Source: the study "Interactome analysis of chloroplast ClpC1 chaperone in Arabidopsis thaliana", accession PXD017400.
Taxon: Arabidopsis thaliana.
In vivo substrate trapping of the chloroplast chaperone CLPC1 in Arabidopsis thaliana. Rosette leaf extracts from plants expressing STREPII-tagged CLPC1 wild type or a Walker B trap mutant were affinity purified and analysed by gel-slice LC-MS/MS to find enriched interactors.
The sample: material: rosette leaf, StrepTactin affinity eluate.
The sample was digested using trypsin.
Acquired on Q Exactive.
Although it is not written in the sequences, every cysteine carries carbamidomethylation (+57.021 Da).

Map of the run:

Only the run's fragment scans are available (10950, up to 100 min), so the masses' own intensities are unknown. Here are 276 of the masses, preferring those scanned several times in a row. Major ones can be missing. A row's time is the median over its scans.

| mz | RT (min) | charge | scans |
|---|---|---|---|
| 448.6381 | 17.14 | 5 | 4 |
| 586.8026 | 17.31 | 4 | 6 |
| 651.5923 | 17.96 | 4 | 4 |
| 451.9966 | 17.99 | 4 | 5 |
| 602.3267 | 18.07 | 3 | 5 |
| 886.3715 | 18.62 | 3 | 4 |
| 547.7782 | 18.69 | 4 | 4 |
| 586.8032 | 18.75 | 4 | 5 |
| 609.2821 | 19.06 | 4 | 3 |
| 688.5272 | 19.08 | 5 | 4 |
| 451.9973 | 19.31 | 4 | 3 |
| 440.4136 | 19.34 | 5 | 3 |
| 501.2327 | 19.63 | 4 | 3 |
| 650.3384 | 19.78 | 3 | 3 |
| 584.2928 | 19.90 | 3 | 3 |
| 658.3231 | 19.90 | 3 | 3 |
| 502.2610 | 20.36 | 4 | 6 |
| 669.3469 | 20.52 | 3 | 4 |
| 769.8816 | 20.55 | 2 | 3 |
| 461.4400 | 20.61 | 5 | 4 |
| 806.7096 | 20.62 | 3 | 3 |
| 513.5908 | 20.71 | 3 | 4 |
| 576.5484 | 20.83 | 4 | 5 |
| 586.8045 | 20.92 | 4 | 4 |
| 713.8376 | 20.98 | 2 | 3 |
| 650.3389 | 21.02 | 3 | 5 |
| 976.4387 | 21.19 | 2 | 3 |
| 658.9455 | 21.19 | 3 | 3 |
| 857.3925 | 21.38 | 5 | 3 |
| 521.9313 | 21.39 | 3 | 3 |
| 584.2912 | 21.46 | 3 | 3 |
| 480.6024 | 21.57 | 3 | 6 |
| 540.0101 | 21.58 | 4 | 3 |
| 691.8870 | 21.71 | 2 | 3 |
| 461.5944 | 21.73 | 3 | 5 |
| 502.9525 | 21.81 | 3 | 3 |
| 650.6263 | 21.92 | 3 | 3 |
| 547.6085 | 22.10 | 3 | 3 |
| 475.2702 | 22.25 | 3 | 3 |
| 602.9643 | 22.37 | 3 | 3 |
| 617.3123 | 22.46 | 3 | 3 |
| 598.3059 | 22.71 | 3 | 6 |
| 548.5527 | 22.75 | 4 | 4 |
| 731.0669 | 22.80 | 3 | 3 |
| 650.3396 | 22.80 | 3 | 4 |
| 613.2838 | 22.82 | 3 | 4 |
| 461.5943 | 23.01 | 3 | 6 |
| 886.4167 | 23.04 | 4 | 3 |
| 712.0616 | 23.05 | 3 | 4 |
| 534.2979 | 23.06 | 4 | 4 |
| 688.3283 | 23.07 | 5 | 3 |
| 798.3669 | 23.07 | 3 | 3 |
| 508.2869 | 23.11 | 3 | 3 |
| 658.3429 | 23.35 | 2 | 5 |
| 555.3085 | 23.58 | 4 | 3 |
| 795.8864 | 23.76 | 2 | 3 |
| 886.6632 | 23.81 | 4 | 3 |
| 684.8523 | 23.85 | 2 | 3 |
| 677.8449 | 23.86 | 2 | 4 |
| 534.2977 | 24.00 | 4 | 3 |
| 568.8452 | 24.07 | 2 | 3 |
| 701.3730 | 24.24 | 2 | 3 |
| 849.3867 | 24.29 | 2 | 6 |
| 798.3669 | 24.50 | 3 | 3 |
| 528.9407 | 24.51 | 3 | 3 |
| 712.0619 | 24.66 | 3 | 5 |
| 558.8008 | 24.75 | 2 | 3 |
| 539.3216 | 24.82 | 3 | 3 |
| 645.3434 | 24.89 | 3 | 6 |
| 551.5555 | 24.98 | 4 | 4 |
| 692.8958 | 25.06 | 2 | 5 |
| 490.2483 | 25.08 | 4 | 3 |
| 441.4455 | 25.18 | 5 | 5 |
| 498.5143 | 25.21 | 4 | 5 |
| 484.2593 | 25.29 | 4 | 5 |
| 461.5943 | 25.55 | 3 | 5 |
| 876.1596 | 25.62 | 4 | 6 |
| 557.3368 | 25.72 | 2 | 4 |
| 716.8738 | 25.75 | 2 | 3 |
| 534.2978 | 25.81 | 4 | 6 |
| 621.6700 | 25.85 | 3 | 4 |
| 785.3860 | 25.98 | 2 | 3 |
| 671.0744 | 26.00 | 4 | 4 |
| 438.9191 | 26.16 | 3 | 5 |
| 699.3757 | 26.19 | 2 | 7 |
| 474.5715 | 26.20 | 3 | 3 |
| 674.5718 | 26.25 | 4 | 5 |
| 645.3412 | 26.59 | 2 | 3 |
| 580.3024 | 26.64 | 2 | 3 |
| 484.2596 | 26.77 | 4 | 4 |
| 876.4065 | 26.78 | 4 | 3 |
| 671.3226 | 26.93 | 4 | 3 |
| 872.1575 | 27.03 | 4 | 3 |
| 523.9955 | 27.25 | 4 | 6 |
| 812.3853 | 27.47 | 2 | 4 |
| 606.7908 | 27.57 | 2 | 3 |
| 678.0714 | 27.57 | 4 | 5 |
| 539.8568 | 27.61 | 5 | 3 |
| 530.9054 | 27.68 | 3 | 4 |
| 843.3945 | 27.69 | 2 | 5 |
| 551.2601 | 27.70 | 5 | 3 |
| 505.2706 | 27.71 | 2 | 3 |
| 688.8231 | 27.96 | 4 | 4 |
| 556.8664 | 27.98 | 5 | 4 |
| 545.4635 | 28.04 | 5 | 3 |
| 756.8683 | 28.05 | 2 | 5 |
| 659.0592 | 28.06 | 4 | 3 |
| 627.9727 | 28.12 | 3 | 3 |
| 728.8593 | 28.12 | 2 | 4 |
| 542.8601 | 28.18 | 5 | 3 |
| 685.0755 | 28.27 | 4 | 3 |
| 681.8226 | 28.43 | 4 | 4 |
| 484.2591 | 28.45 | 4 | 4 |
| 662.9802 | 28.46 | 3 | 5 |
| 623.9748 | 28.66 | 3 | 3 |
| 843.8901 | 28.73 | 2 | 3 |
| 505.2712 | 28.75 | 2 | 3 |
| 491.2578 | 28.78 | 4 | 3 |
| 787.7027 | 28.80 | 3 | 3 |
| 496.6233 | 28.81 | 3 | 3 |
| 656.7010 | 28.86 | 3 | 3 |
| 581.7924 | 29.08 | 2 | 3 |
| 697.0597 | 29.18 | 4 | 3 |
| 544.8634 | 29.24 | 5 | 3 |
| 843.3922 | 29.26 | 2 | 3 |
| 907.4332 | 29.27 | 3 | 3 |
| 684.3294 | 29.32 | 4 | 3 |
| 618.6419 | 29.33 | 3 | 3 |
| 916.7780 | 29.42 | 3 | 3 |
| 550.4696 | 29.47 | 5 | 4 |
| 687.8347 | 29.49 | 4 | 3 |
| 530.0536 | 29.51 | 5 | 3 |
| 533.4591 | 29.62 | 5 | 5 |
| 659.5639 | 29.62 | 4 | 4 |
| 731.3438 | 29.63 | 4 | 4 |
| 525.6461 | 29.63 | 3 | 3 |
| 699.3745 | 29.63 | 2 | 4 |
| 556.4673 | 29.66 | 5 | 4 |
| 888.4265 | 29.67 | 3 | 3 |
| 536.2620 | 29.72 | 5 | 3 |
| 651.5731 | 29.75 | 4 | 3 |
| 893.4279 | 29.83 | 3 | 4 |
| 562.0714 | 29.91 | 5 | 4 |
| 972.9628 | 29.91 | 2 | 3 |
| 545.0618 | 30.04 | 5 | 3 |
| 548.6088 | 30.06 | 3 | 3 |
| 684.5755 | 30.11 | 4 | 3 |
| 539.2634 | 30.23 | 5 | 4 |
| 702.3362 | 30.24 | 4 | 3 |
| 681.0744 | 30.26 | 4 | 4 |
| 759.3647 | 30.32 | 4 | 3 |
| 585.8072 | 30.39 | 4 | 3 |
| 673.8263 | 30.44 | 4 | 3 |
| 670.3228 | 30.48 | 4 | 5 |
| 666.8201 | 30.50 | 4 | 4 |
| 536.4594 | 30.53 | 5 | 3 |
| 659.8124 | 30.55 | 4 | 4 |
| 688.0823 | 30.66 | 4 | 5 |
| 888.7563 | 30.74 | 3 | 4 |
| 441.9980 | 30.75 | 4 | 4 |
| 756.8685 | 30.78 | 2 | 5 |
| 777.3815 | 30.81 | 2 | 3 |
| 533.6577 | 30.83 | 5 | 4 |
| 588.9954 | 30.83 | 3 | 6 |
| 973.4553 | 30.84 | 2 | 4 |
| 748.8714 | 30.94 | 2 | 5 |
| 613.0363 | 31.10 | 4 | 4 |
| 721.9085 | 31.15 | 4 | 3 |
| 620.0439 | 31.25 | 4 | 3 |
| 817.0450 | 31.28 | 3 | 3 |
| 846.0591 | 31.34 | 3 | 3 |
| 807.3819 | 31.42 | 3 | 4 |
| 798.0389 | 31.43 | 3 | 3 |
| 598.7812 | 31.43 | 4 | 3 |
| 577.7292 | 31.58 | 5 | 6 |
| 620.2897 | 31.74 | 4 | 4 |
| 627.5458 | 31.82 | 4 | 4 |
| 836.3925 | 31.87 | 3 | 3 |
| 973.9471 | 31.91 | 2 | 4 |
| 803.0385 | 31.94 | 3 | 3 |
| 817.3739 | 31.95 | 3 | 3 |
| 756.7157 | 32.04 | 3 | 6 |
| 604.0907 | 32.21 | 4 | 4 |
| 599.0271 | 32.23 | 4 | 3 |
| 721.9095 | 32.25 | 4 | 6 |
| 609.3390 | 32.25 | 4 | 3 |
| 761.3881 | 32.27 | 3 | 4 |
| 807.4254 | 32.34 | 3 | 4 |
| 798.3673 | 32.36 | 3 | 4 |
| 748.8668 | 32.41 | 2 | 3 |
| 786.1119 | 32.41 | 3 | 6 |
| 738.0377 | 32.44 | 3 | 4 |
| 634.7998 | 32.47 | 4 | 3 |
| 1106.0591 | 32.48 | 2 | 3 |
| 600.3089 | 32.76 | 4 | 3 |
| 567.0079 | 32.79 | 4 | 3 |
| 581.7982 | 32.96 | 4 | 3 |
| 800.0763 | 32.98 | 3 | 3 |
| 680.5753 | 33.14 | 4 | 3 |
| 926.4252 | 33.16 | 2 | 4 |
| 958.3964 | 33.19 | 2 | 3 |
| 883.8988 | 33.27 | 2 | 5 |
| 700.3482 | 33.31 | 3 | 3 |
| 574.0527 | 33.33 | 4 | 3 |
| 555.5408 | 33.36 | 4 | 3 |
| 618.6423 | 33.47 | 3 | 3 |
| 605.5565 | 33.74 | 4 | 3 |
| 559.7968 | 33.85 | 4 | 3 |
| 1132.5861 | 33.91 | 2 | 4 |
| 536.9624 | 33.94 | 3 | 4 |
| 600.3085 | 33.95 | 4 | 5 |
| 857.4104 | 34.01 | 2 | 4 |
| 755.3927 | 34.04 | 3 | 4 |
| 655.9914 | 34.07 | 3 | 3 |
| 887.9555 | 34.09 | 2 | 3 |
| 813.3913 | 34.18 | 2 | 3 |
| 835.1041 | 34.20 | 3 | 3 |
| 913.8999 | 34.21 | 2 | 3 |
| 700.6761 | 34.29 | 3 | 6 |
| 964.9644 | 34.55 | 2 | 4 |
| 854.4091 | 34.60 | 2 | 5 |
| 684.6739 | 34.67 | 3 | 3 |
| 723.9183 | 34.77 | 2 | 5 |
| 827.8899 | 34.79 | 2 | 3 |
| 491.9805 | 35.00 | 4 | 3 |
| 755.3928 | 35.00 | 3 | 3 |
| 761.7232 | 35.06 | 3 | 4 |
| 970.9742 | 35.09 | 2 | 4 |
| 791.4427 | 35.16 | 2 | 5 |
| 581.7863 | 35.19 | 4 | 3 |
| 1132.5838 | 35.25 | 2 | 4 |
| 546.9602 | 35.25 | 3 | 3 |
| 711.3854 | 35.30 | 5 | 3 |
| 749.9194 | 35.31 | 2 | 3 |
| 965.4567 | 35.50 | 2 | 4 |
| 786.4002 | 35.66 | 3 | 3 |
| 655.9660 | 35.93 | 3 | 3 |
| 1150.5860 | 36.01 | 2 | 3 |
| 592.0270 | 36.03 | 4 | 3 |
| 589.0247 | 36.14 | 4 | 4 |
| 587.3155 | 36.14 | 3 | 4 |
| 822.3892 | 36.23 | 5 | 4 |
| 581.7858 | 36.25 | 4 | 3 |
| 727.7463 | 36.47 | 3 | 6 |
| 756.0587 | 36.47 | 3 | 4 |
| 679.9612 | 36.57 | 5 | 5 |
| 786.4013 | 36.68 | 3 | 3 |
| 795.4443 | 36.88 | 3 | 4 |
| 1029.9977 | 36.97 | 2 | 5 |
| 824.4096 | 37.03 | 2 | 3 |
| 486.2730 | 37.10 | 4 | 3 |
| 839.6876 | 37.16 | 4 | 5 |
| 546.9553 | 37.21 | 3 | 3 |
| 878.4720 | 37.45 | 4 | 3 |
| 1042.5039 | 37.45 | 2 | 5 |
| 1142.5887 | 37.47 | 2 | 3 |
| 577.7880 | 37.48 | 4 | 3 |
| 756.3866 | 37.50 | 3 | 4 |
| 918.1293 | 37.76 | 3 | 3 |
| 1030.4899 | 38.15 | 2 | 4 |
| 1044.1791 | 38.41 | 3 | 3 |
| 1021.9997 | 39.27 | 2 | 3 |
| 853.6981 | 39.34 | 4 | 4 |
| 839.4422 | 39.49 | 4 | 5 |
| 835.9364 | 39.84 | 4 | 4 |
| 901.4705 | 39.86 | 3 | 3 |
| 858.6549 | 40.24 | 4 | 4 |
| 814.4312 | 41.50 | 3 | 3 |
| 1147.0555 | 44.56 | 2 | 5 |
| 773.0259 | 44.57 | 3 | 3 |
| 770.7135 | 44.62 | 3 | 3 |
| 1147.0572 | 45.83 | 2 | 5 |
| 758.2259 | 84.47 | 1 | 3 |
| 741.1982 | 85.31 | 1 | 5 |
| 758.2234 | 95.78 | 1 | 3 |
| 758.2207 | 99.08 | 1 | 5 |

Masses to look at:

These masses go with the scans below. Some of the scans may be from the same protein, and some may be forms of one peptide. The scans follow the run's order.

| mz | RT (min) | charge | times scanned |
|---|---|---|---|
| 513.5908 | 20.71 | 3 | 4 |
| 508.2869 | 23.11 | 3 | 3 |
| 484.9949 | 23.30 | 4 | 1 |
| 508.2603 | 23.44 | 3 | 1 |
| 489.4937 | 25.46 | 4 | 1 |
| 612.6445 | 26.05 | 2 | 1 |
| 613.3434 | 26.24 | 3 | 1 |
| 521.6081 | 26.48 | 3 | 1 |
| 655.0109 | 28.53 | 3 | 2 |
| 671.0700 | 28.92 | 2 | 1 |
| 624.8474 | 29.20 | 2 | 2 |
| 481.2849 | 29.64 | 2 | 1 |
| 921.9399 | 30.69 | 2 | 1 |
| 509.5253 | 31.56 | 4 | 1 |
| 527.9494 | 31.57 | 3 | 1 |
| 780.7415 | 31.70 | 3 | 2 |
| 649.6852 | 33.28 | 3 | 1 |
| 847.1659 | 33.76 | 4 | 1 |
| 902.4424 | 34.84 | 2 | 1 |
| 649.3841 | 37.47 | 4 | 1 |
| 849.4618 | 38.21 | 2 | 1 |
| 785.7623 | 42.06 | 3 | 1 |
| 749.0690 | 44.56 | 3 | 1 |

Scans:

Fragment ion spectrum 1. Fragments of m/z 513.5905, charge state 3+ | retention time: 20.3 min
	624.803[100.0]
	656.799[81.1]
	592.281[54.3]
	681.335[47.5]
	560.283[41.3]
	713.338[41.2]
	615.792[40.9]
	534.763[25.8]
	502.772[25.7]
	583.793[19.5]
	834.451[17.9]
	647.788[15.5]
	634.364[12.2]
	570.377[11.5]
Fragment ions: 534.763 = y9(2+) | 592.281 = y10(2+) | 624.803 = y11-64(2+) | 634.364 = y5 | 647.788 = y11-18(2+) | 656.799 = y11(2+) | 713.338 = y12(2+) | 834.451 = y7
Putative peptide: LLEDSM(+15.99)AEKMLSR [95%]
From: Chaperone protein ClpC2, chloroplastic (CLPC2, Q9SXJ7)

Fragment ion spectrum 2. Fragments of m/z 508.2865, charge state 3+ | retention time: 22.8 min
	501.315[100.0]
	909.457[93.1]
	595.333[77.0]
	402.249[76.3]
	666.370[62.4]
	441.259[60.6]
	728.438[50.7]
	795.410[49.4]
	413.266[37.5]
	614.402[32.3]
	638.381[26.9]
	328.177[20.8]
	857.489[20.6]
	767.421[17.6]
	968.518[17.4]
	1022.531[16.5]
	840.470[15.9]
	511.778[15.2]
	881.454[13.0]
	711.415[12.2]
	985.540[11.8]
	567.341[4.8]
Fragment ions: 328.177 = b3 | 402.249 = y3 | 413.266 = a4 | 441.259 = b4 | 501.315 = y4 | 511.778 = b10(2+) | 567.341 = a6 | 595.333 = b6 | 614.402 = y5 | 666.370 = b7 | 711.415 = y6-17 | 728.438 = y6 | 767.421 = a8 | 795.410 = b8 | 840.470 = y7-17 | 857.489 = y7 | 909.457 = b9 | 968.518 = y9-17 | 985.540 = y9 | 1022.531 = b10
Putative peptide: RGNLPGAENLVVQR [99%]
From: Clathrin heavy chain 1 (CHC1, Q0WNJ6) (or a close relative)

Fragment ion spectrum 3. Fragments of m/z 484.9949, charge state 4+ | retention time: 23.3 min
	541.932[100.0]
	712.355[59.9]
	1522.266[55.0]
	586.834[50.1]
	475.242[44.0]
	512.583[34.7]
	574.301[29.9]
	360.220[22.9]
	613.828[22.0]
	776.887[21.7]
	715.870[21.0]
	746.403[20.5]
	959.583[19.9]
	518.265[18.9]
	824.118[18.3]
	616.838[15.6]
Fragment ions: 360.220 = y4 | 475.242 = y5 | 541.932 = y15(3+) | 574.301 = y11(2+) | 712.355 = y13(2+) | 776.887 = y14(2+)
Putative peptide: EALAEFEKESAEKDVGGK [90%]
From: UPF0496 protein At3g28270 (At3g28270, Q9LHD9)

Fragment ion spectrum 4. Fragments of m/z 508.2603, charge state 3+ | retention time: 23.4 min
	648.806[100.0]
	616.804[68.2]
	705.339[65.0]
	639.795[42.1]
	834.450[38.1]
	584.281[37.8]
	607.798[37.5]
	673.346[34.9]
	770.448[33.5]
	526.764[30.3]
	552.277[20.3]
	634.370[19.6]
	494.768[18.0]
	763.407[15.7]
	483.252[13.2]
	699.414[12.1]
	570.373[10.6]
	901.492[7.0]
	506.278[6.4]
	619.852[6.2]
Relative to scan 1, the neutral mass is about 15.99 Da lighter. Shared peaks include scan 1's y5 and y7. Shifted by that mass, divided by the ion's charge: that scan's y9(2+) to 526.764, y10(2+) to 584.281, y11(2+) to 648.806, y12(2+) to 705.339.
Fragment ions: 483.252 = y8(2+) | 506.278 = y4 | 526.764 = y9(2+) | 584.281 = y10(2+) | 634.370 = y5 | 639.795 = y11-18(2+) | 648.806 = y11(2+) | 705.339 = y12(2+) | 763.407 = y6 | 834.450 = y7
Putative peptide: LLEDSMAEKMLSR [75%] / LLEDSMAEKM(+15.99)LAR [25%]
From: Chaperone protein ClpC2, chloroplastic (CLPC2, Q9SXJ7), if the peptide is right

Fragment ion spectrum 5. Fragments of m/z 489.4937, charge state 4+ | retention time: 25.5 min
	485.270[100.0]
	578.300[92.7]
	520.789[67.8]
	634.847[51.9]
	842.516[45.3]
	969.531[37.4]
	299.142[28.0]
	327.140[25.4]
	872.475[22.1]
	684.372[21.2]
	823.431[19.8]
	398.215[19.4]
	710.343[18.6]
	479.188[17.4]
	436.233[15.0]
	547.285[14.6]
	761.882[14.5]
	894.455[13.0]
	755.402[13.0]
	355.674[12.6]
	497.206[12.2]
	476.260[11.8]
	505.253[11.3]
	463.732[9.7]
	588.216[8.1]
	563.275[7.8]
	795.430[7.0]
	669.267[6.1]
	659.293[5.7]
Fragment ions: 299.142 = a2 | 327.140 = b2 | 476.260 = y8-18(2+) | 485.270 = y8(2+) | 520.789 = y9(2+) | 563.275 = internal PGHRD | 578.300 = y10(2+) | 588.216 = b4 | 634.847 = y11(2+) | 669.267 = b5-18 | 684.372 = y12(2+) | 710.343 = internal PGHRDF | 872.475 = y7 | 969.531 = y8
Putative peptide: YYCTVIDAPGHRDFIK [90%]
From: Elongation factor 1-alpha 1 (A1, P0DH99)

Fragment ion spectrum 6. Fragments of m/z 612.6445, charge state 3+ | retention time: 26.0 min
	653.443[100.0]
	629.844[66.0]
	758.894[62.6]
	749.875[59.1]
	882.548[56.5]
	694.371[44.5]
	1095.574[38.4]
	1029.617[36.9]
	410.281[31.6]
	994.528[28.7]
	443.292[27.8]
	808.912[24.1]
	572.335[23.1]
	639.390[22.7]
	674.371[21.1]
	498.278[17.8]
Fragment ions: 410.281 = internal APLK | 572.335 = y11(2+) | 629.844 = y12(2+) | 653.443 = y6 | 694.371 = y13(2+) | 758.894 = y14(2+) | 882.548 = y9 | 1029.617 = y10
Putative peptide: YGVEEN(+0.98)NFGTAPLKAPK [85%] / YGVEENN(+0.98)FGTAPLKAPK [15%]
From: Protein transport protein SEC31 homolog B (SEC31B, Q8L611)

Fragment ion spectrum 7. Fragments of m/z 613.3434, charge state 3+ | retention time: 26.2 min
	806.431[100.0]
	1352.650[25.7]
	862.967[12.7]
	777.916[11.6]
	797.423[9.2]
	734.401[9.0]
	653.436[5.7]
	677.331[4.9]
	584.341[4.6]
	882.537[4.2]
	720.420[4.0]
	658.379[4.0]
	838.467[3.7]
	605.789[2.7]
Fragment ions: 584.341 = y12(2+) | 734.401 = y15(2+) | 777.916 = y16(2+) | 797.423 = y17-18(2+) | 806.431 = y17(2+) | 862.967 = y18(2+)
Putative peptide: LLGSGNEAPVRAEAAAALK [90%]
From: Protein CELLULOSE SYNTHASE INTERACTIVE 1 (CSI1, F4IIM1)

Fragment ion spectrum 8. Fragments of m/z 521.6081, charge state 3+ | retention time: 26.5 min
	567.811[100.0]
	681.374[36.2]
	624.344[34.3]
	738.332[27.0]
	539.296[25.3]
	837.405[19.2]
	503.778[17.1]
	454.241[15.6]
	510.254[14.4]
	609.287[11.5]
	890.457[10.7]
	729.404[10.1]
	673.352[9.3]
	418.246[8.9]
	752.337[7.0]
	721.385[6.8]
Fragment ions: 418.246 = y3 | 454.241 = y8(2+) | 503.778 = y9(2+) | 539.296 = y10(2+) | 567.811 = y11(2+) | 624.344 = y12(2+) | 681.374 = y13(2+) | 890.457 = y8-17
Putative peptide: SNNLGAVGFLGDSRR [99%]
From: Helicase ATP-binding domain-containing protein (C24_LOCUS23628, A0A5S9YAS0)

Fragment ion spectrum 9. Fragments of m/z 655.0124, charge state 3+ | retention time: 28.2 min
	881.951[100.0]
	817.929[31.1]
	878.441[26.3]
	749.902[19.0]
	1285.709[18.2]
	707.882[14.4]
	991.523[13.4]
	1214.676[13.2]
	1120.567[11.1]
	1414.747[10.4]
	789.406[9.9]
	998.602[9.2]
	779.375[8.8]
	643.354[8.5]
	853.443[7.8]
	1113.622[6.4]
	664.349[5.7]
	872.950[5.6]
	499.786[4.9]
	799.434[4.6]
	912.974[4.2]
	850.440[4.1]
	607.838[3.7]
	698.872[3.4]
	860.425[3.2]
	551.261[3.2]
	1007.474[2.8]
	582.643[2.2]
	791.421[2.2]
Fragment ions: 607.838 = y11(2+) | 643.354 = y12(2+) | 698.872 = y13-18(2+) | 707.882 = y13(2+) | 789.406 = y14(2+) | 817.929 = y15(2+) | 853.443 = y16(2+) | 872.950 = y17-18(2+) | 881.951 = y17(2+) | 998.602 = y9 | 1113.622 = y10 | 1214.676 = y11 | 1285.709 = y12 | 1414.747 = y13
Putative peptide: SIGAGYEATDGERLPLSVK [99%]
From: Coatomer subunit beta'-3 (At3g15980, Q8L828)

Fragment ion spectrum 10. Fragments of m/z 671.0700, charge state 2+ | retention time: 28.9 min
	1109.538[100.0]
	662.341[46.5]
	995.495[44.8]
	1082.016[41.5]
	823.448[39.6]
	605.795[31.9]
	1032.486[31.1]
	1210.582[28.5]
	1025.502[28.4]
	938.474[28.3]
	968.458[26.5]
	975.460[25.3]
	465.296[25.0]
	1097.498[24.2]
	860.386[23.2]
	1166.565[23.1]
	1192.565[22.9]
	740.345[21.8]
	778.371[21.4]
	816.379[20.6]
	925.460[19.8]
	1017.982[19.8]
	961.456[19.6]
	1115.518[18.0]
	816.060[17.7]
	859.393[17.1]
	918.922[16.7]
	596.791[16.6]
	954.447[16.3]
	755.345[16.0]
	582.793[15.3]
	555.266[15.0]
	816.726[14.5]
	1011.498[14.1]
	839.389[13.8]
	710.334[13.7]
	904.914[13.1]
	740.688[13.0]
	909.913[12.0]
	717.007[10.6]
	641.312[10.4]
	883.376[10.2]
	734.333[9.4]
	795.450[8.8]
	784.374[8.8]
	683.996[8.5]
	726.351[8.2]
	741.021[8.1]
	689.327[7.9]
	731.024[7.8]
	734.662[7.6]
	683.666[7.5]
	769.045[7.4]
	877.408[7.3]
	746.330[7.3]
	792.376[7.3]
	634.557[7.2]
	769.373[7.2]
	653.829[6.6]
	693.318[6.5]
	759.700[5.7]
Fragment ions: nothing assigned
Putative peptide: no peptide assigned

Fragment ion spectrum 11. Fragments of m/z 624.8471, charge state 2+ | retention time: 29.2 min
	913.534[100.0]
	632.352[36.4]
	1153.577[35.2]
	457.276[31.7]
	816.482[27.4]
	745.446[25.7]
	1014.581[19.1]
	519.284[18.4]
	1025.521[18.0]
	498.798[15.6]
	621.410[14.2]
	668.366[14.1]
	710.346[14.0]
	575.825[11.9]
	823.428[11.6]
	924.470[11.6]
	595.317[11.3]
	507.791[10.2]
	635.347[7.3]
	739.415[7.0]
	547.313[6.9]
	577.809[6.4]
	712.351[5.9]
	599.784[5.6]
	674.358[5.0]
Fragment ions: 457.276 = y9(2+) | 498.798 = y10-18(2+) | 507.791 = y10(2+) | 519.284 = y5 | 632.352 = y6 | 745.446 = y7 | 816.482 = y8 | 913.534 = y9 | 1014.581 = y10
Putative peptide: YATPALLSADVK [99%]
From: Heat shock 70 kDa protein 15 (HSP70-15, F4HQD4) (or a close relative)

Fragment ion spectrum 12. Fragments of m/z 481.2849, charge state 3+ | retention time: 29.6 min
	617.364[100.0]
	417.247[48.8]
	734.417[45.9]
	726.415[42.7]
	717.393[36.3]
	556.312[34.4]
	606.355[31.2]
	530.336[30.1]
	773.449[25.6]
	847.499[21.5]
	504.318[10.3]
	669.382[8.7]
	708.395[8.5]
Fragment ions: 417.247 = y3 | 530.336 = y4 | 556.312 = b6 | 617.364 = y5 | 708.395 = b8-18 | 726.415 = b8 | 773.449 = y7
Putative peptide: KALEGGLGVSLLER [90%]
From: Helicase ATP-binding domain-containing protein (C24_LOCUS23628, A0A5S9YAS0)

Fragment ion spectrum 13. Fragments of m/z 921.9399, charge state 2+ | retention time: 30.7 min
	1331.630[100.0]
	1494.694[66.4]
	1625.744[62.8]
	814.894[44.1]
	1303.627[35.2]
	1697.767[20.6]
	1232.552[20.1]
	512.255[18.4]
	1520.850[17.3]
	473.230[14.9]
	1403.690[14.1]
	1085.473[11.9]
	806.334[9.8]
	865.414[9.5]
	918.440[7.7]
Fragment ions: 512.255 = y4 | 814.894 = y15(2+) | 865.414 = y16(2+) | 1085.473 = b11 | 1232.552 = b12 | 1303.627 = a13 | 1331.630 = b13 | 1403.690 = y12 | 1494.694 = b14 | 1625.744 = b15
Putative peptide: (+42.01)-ATPGASSARDEFVYMAK [99%]
From: 14-3-3-like protein GF14 chi (GRF1, P42643)

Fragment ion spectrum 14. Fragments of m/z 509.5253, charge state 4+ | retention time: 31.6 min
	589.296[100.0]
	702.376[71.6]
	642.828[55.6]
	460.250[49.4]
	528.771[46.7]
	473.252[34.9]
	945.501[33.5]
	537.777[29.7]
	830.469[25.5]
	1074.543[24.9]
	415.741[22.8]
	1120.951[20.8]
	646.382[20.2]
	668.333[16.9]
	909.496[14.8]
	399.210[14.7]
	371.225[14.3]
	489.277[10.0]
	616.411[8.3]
Fragment ions: 371.225 = b3 | 415.741 = y7(2+) | 460.250 = y4 | 473.252 = y8(2+) | 528.771 = y9-18(2+) | 537.777 = y9(2+) | 589.296 = y5 | 642.828 = y11-17(2+) | 702.376 = y6 | 830.469 = y7 | 945.501 = y8 | 1074.543 = y9
Putative peptide: LKELYSQVEDKIEGIDR [90%]
From: Magnesium-chelatase subunit ChlH, chloroplastic (CHLH, Q9FNB0)

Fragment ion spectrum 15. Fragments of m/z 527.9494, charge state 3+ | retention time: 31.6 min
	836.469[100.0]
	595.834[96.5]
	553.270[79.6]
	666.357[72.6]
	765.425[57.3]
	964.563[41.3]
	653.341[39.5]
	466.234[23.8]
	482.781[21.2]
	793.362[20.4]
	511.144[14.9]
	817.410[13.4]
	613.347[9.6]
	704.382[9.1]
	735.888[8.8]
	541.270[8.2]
Fragment ions: 466.234 = y4 | 482.781 = y9(2+) | 553.270 = y5 | 595.834 = y11(2+) | 653.341 = y12(2+) | 666.357 = y6 | 765.425 = y7 | 817.410 = b7 | 836.469 = y8 | 964.563 = y9
Putative peptide: LYDPEKAVLSYAGR [99%]
From: Ubiquitin C-terminal hydrolase 12 (UBP12, Q9FPT1)

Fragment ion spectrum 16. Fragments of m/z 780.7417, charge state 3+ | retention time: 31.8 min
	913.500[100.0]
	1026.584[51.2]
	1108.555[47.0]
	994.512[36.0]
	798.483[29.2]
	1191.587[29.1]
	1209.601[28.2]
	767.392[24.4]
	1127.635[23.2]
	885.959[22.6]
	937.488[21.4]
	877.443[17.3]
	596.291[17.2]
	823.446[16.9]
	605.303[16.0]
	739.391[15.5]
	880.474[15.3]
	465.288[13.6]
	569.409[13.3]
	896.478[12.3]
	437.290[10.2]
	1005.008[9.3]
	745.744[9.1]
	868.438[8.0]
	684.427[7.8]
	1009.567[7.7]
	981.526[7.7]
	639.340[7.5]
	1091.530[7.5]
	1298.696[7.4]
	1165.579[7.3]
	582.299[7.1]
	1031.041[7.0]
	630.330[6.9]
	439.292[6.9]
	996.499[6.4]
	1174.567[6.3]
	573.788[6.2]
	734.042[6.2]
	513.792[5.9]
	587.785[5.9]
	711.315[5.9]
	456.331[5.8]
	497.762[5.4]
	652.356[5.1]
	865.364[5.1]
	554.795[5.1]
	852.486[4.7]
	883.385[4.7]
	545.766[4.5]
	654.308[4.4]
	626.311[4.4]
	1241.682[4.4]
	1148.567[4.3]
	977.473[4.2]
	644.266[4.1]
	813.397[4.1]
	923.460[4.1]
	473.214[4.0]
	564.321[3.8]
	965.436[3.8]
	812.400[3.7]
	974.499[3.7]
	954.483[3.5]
Fragment ions: nothing assigned
Putative peptide: unassigned

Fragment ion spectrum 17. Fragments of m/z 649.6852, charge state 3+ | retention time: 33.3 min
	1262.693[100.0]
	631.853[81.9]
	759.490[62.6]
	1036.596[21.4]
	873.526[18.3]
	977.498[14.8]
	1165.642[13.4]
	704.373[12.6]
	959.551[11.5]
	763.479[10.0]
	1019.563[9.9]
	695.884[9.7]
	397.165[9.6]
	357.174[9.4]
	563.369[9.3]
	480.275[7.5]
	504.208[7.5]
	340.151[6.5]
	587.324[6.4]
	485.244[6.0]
Fragment ions: 504.208 = internal PEYN | 563.369 = y4 | 631.853 = y10(2+) | 695.884 = y12(2+) | 759.490 = y6 | 873.526 = y7 | 1019.563 = y8-17 | 1036.596 = y8 | 1165.642 = y9 | 1262.693 = y10
Putative peptide: SLQDLGAPEYNPVFLKR [90%]
From: MA3 DOMAIN-CONTAINING TRANSLATION REGULATORY FACTOR 1 (MRF1, Q94BR1)

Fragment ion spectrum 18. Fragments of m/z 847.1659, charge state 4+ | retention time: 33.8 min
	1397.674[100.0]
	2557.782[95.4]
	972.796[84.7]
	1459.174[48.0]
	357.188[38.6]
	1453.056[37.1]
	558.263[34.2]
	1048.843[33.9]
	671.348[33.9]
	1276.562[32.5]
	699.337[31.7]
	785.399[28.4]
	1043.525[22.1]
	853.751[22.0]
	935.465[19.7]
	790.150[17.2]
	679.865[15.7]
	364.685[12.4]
Fragment ions: 357.188 = internal RAE | 558.263 = y5 | 671.348 = y6 | 699.337 = b6 | 785.399 = y7 | 853.751 = y21(3+) | 972.796 = y24(3+) | 1043.525 = b17(2+) | 1397.674 = y12
Putative peptide: IENINDQYWTLRAEEIPEEEKNIGPNDR [90%]
From: Ubiquitin C-terminal hydrolase 12 (UBP12, Q9FPT1) (or a close relative)

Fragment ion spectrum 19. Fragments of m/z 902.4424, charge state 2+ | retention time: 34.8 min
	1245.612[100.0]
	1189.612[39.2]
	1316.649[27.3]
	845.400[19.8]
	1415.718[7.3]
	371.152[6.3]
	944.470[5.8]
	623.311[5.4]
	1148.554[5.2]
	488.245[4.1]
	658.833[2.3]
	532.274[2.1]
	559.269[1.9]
Fragment ions: 371.152 = b4-18 | 532.274 = y4 | 559.269 = b6 | 623.311 = y11(2+) | 658.833 = y12(2+) | 845.400 = y7 | 944.470 = y8 | 1148.554 = y10 | 1245.612 = y11 | 1316.649 = y12 | 1415.718 = y13
Putative peptide: DSSVVAPGFVPSELDER [90%]
From: BEACH domain-containing protein C2 (BCHC2, F4IG73)

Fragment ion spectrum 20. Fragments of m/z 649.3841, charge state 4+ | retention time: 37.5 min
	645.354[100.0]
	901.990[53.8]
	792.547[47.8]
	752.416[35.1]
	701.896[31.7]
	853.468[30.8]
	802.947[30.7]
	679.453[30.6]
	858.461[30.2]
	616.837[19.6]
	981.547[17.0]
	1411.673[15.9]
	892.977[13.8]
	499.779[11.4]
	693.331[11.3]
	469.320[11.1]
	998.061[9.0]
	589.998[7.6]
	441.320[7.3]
Fragment ions: 441.320 = a4 | 469.320 = b4 | 616.837 = y10(2+) | 645.354 = y11(2+) | 679.453 = b6 | 701.896 = y12(2+) | 752.416 = y13(2+) | 792.547 = b7 | 802.947 = y14(2+) | 853.468 = y15(2+) | 892.977 = y16-18(2+) | 901.990 = y16(2+) | 981.547 = y8-17
Putative peptide: KLNLPILPTTTIGSFPQTVELRR [90%]
From: 5-methyltetrahydropteroyltriglutamate--homocysteine methyltransferase 1 (MS1, O50008) (or a close relative)

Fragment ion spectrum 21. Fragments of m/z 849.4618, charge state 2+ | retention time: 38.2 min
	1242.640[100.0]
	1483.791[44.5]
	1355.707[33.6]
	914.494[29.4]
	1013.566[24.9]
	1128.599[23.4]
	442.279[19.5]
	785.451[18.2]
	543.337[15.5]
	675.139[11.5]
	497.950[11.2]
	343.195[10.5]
Fragment ions: 343.195 = b4 | 442.279 = y4 | 785.451 = y7 | 914.494 = y8 | 1013.566 = y9 | 1128.599 = y10 | 1242.640 = y11 | 1355.707 = y12 | 1483.791 = y14
Putative peptide: TIGALNDVEELTPLGR [99%]
From: DExH-box ATP-dependent RNA helicase DExH1 (At2g35920, F4ILR7)

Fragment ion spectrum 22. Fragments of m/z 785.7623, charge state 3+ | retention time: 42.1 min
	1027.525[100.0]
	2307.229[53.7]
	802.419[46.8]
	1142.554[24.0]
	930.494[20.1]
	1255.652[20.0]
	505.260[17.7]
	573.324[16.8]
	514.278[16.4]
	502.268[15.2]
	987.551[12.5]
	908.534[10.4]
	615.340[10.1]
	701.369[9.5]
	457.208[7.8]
Fragment ions: 502.268 = y4 | 505.260 = y9-18(2+) | 701.369 = y6 | 802.419 = y7 | 930.494 = y8 | 987.551 = b9 | 1027.525 = y9 | 1142.554 = y10 | 1255.652 = y11
Putative peptide: TAILPLSQYLLDPQTQAQQAR [90%]
From: Protein CELLULOSE SYNTHASE INTERACTIVE 1 (CSI1, F4IIM1)

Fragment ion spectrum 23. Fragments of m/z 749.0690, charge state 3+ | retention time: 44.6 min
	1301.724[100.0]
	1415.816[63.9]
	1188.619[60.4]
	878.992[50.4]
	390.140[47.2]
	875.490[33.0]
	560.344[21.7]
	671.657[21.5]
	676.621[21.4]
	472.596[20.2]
Fragment ions: 390.140 = b3 | 560.344 = y5 | 875.490 = y8 | 878.992 = y16(2+) | 1188.619 = y11 | 1301.724 = y12
Putative peptide: (+42.01)-AM(+15.99)EVTQLLINAQSIDGTVRK [90%]
From: Importin subunit beta-1 (KPNB1, Q9FJD4)

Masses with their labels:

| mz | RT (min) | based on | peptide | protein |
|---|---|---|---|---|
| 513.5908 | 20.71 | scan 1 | LLEDSM(+15.99)AEKMLSR | CLPC2 |
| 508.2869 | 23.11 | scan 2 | RGNLPGAENLVVQR | CHC1 (or a close relative) |
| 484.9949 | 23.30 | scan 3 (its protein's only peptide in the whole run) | EALAEFEKESAEKDVGGK | At3g28270 (rests on one peptide) |
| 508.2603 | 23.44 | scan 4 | LLEDSMAEKMLSR (uncertain) | CLPC2, if the peptide is right |
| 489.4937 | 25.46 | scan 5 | YYCTVIDAPGHRDFIK | A1 |
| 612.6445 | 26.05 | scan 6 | YGVEEN(+0.98)NFGTAPLKAPK (site uncertain) | SEC31B |
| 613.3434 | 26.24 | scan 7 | LLGSGNEAPVRAEAAAALK | CSI1 |
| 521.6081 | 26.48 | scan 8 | SNNLGAVGFLGDSRR | Helicase ATP-binding domain-containing protein (A0A5S9YAS0) |
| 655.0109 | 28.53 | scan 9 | SIGAGYEATDGERLPLSVK | At3g15980 |
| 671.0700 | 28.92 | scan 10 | no label | - |
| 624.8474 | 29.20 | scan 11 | YATPALLSADVK | HSP70-15 (or a close relative) |
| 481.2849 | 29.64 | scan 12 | KALEGGLGVSLLER | Helicase ATP-binding domain-containing protein (A0A5S9YAS0) |
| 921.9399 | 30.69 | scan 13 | (+42.01)-ATPGASSARDEFVYMAK | GRF1 |
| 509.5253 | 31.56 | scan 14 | LKELYSQVEDKIEGIDR | CHLH |
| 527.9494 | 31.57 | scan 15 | LYDPEKAVLSYAGR | UBP12 |
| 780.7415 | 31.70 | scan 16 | no label | - |
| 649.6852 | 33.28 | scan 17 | SLQDLGAPEYNPVFLKR | MRF1 |
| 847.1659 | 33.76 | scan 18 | IENINDQYWTLRAEEIPEEEKNIGPNDR | UBP12 (or a close relative) |
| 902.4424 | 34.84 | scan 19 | DSSVVAPGFVPSELDER | BCHC2 |
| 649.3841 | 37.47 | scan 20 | KLNLPILPTTTIGSFPQTVELRR | MS1 (or a close relative) |
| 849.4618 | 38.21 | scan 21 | TIGALNDVEELTPLGR | At2g35920 |
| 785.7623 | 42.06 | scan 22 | TAILPLSQYLLDPQTQAQQAR | CSI1 |
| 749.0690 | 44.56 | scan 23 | (+42.01)-AM(+15.99)EVTQLLINAQSIDGTVRK | KPNB1 |

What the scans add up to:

- Scans 7 and 22: 2 peptides of Protein CELLULOSE SYNTHASE INTERACTIVE 1 (CSI1, F4IIM1). These scans cover residues 286-304 and 1781-1801 of its 2150 residues.
- Scans 8 and 12: 2 peptides of Helicase ATP-binding domain-containing protein (C24_LOCUS23628, A0A5S9YAS0). These scans cover residues 705-718 and 884-898 of its 961 residues.
- Scans 15 and 18: 2 peptides of Ubiquitin C-terminal hydrolase 12 (UBP12, Q9FPT1). These scans cover residues 698-711 and 968-995 of its 1116 residues. 1 of the peptides could also come from a close relative.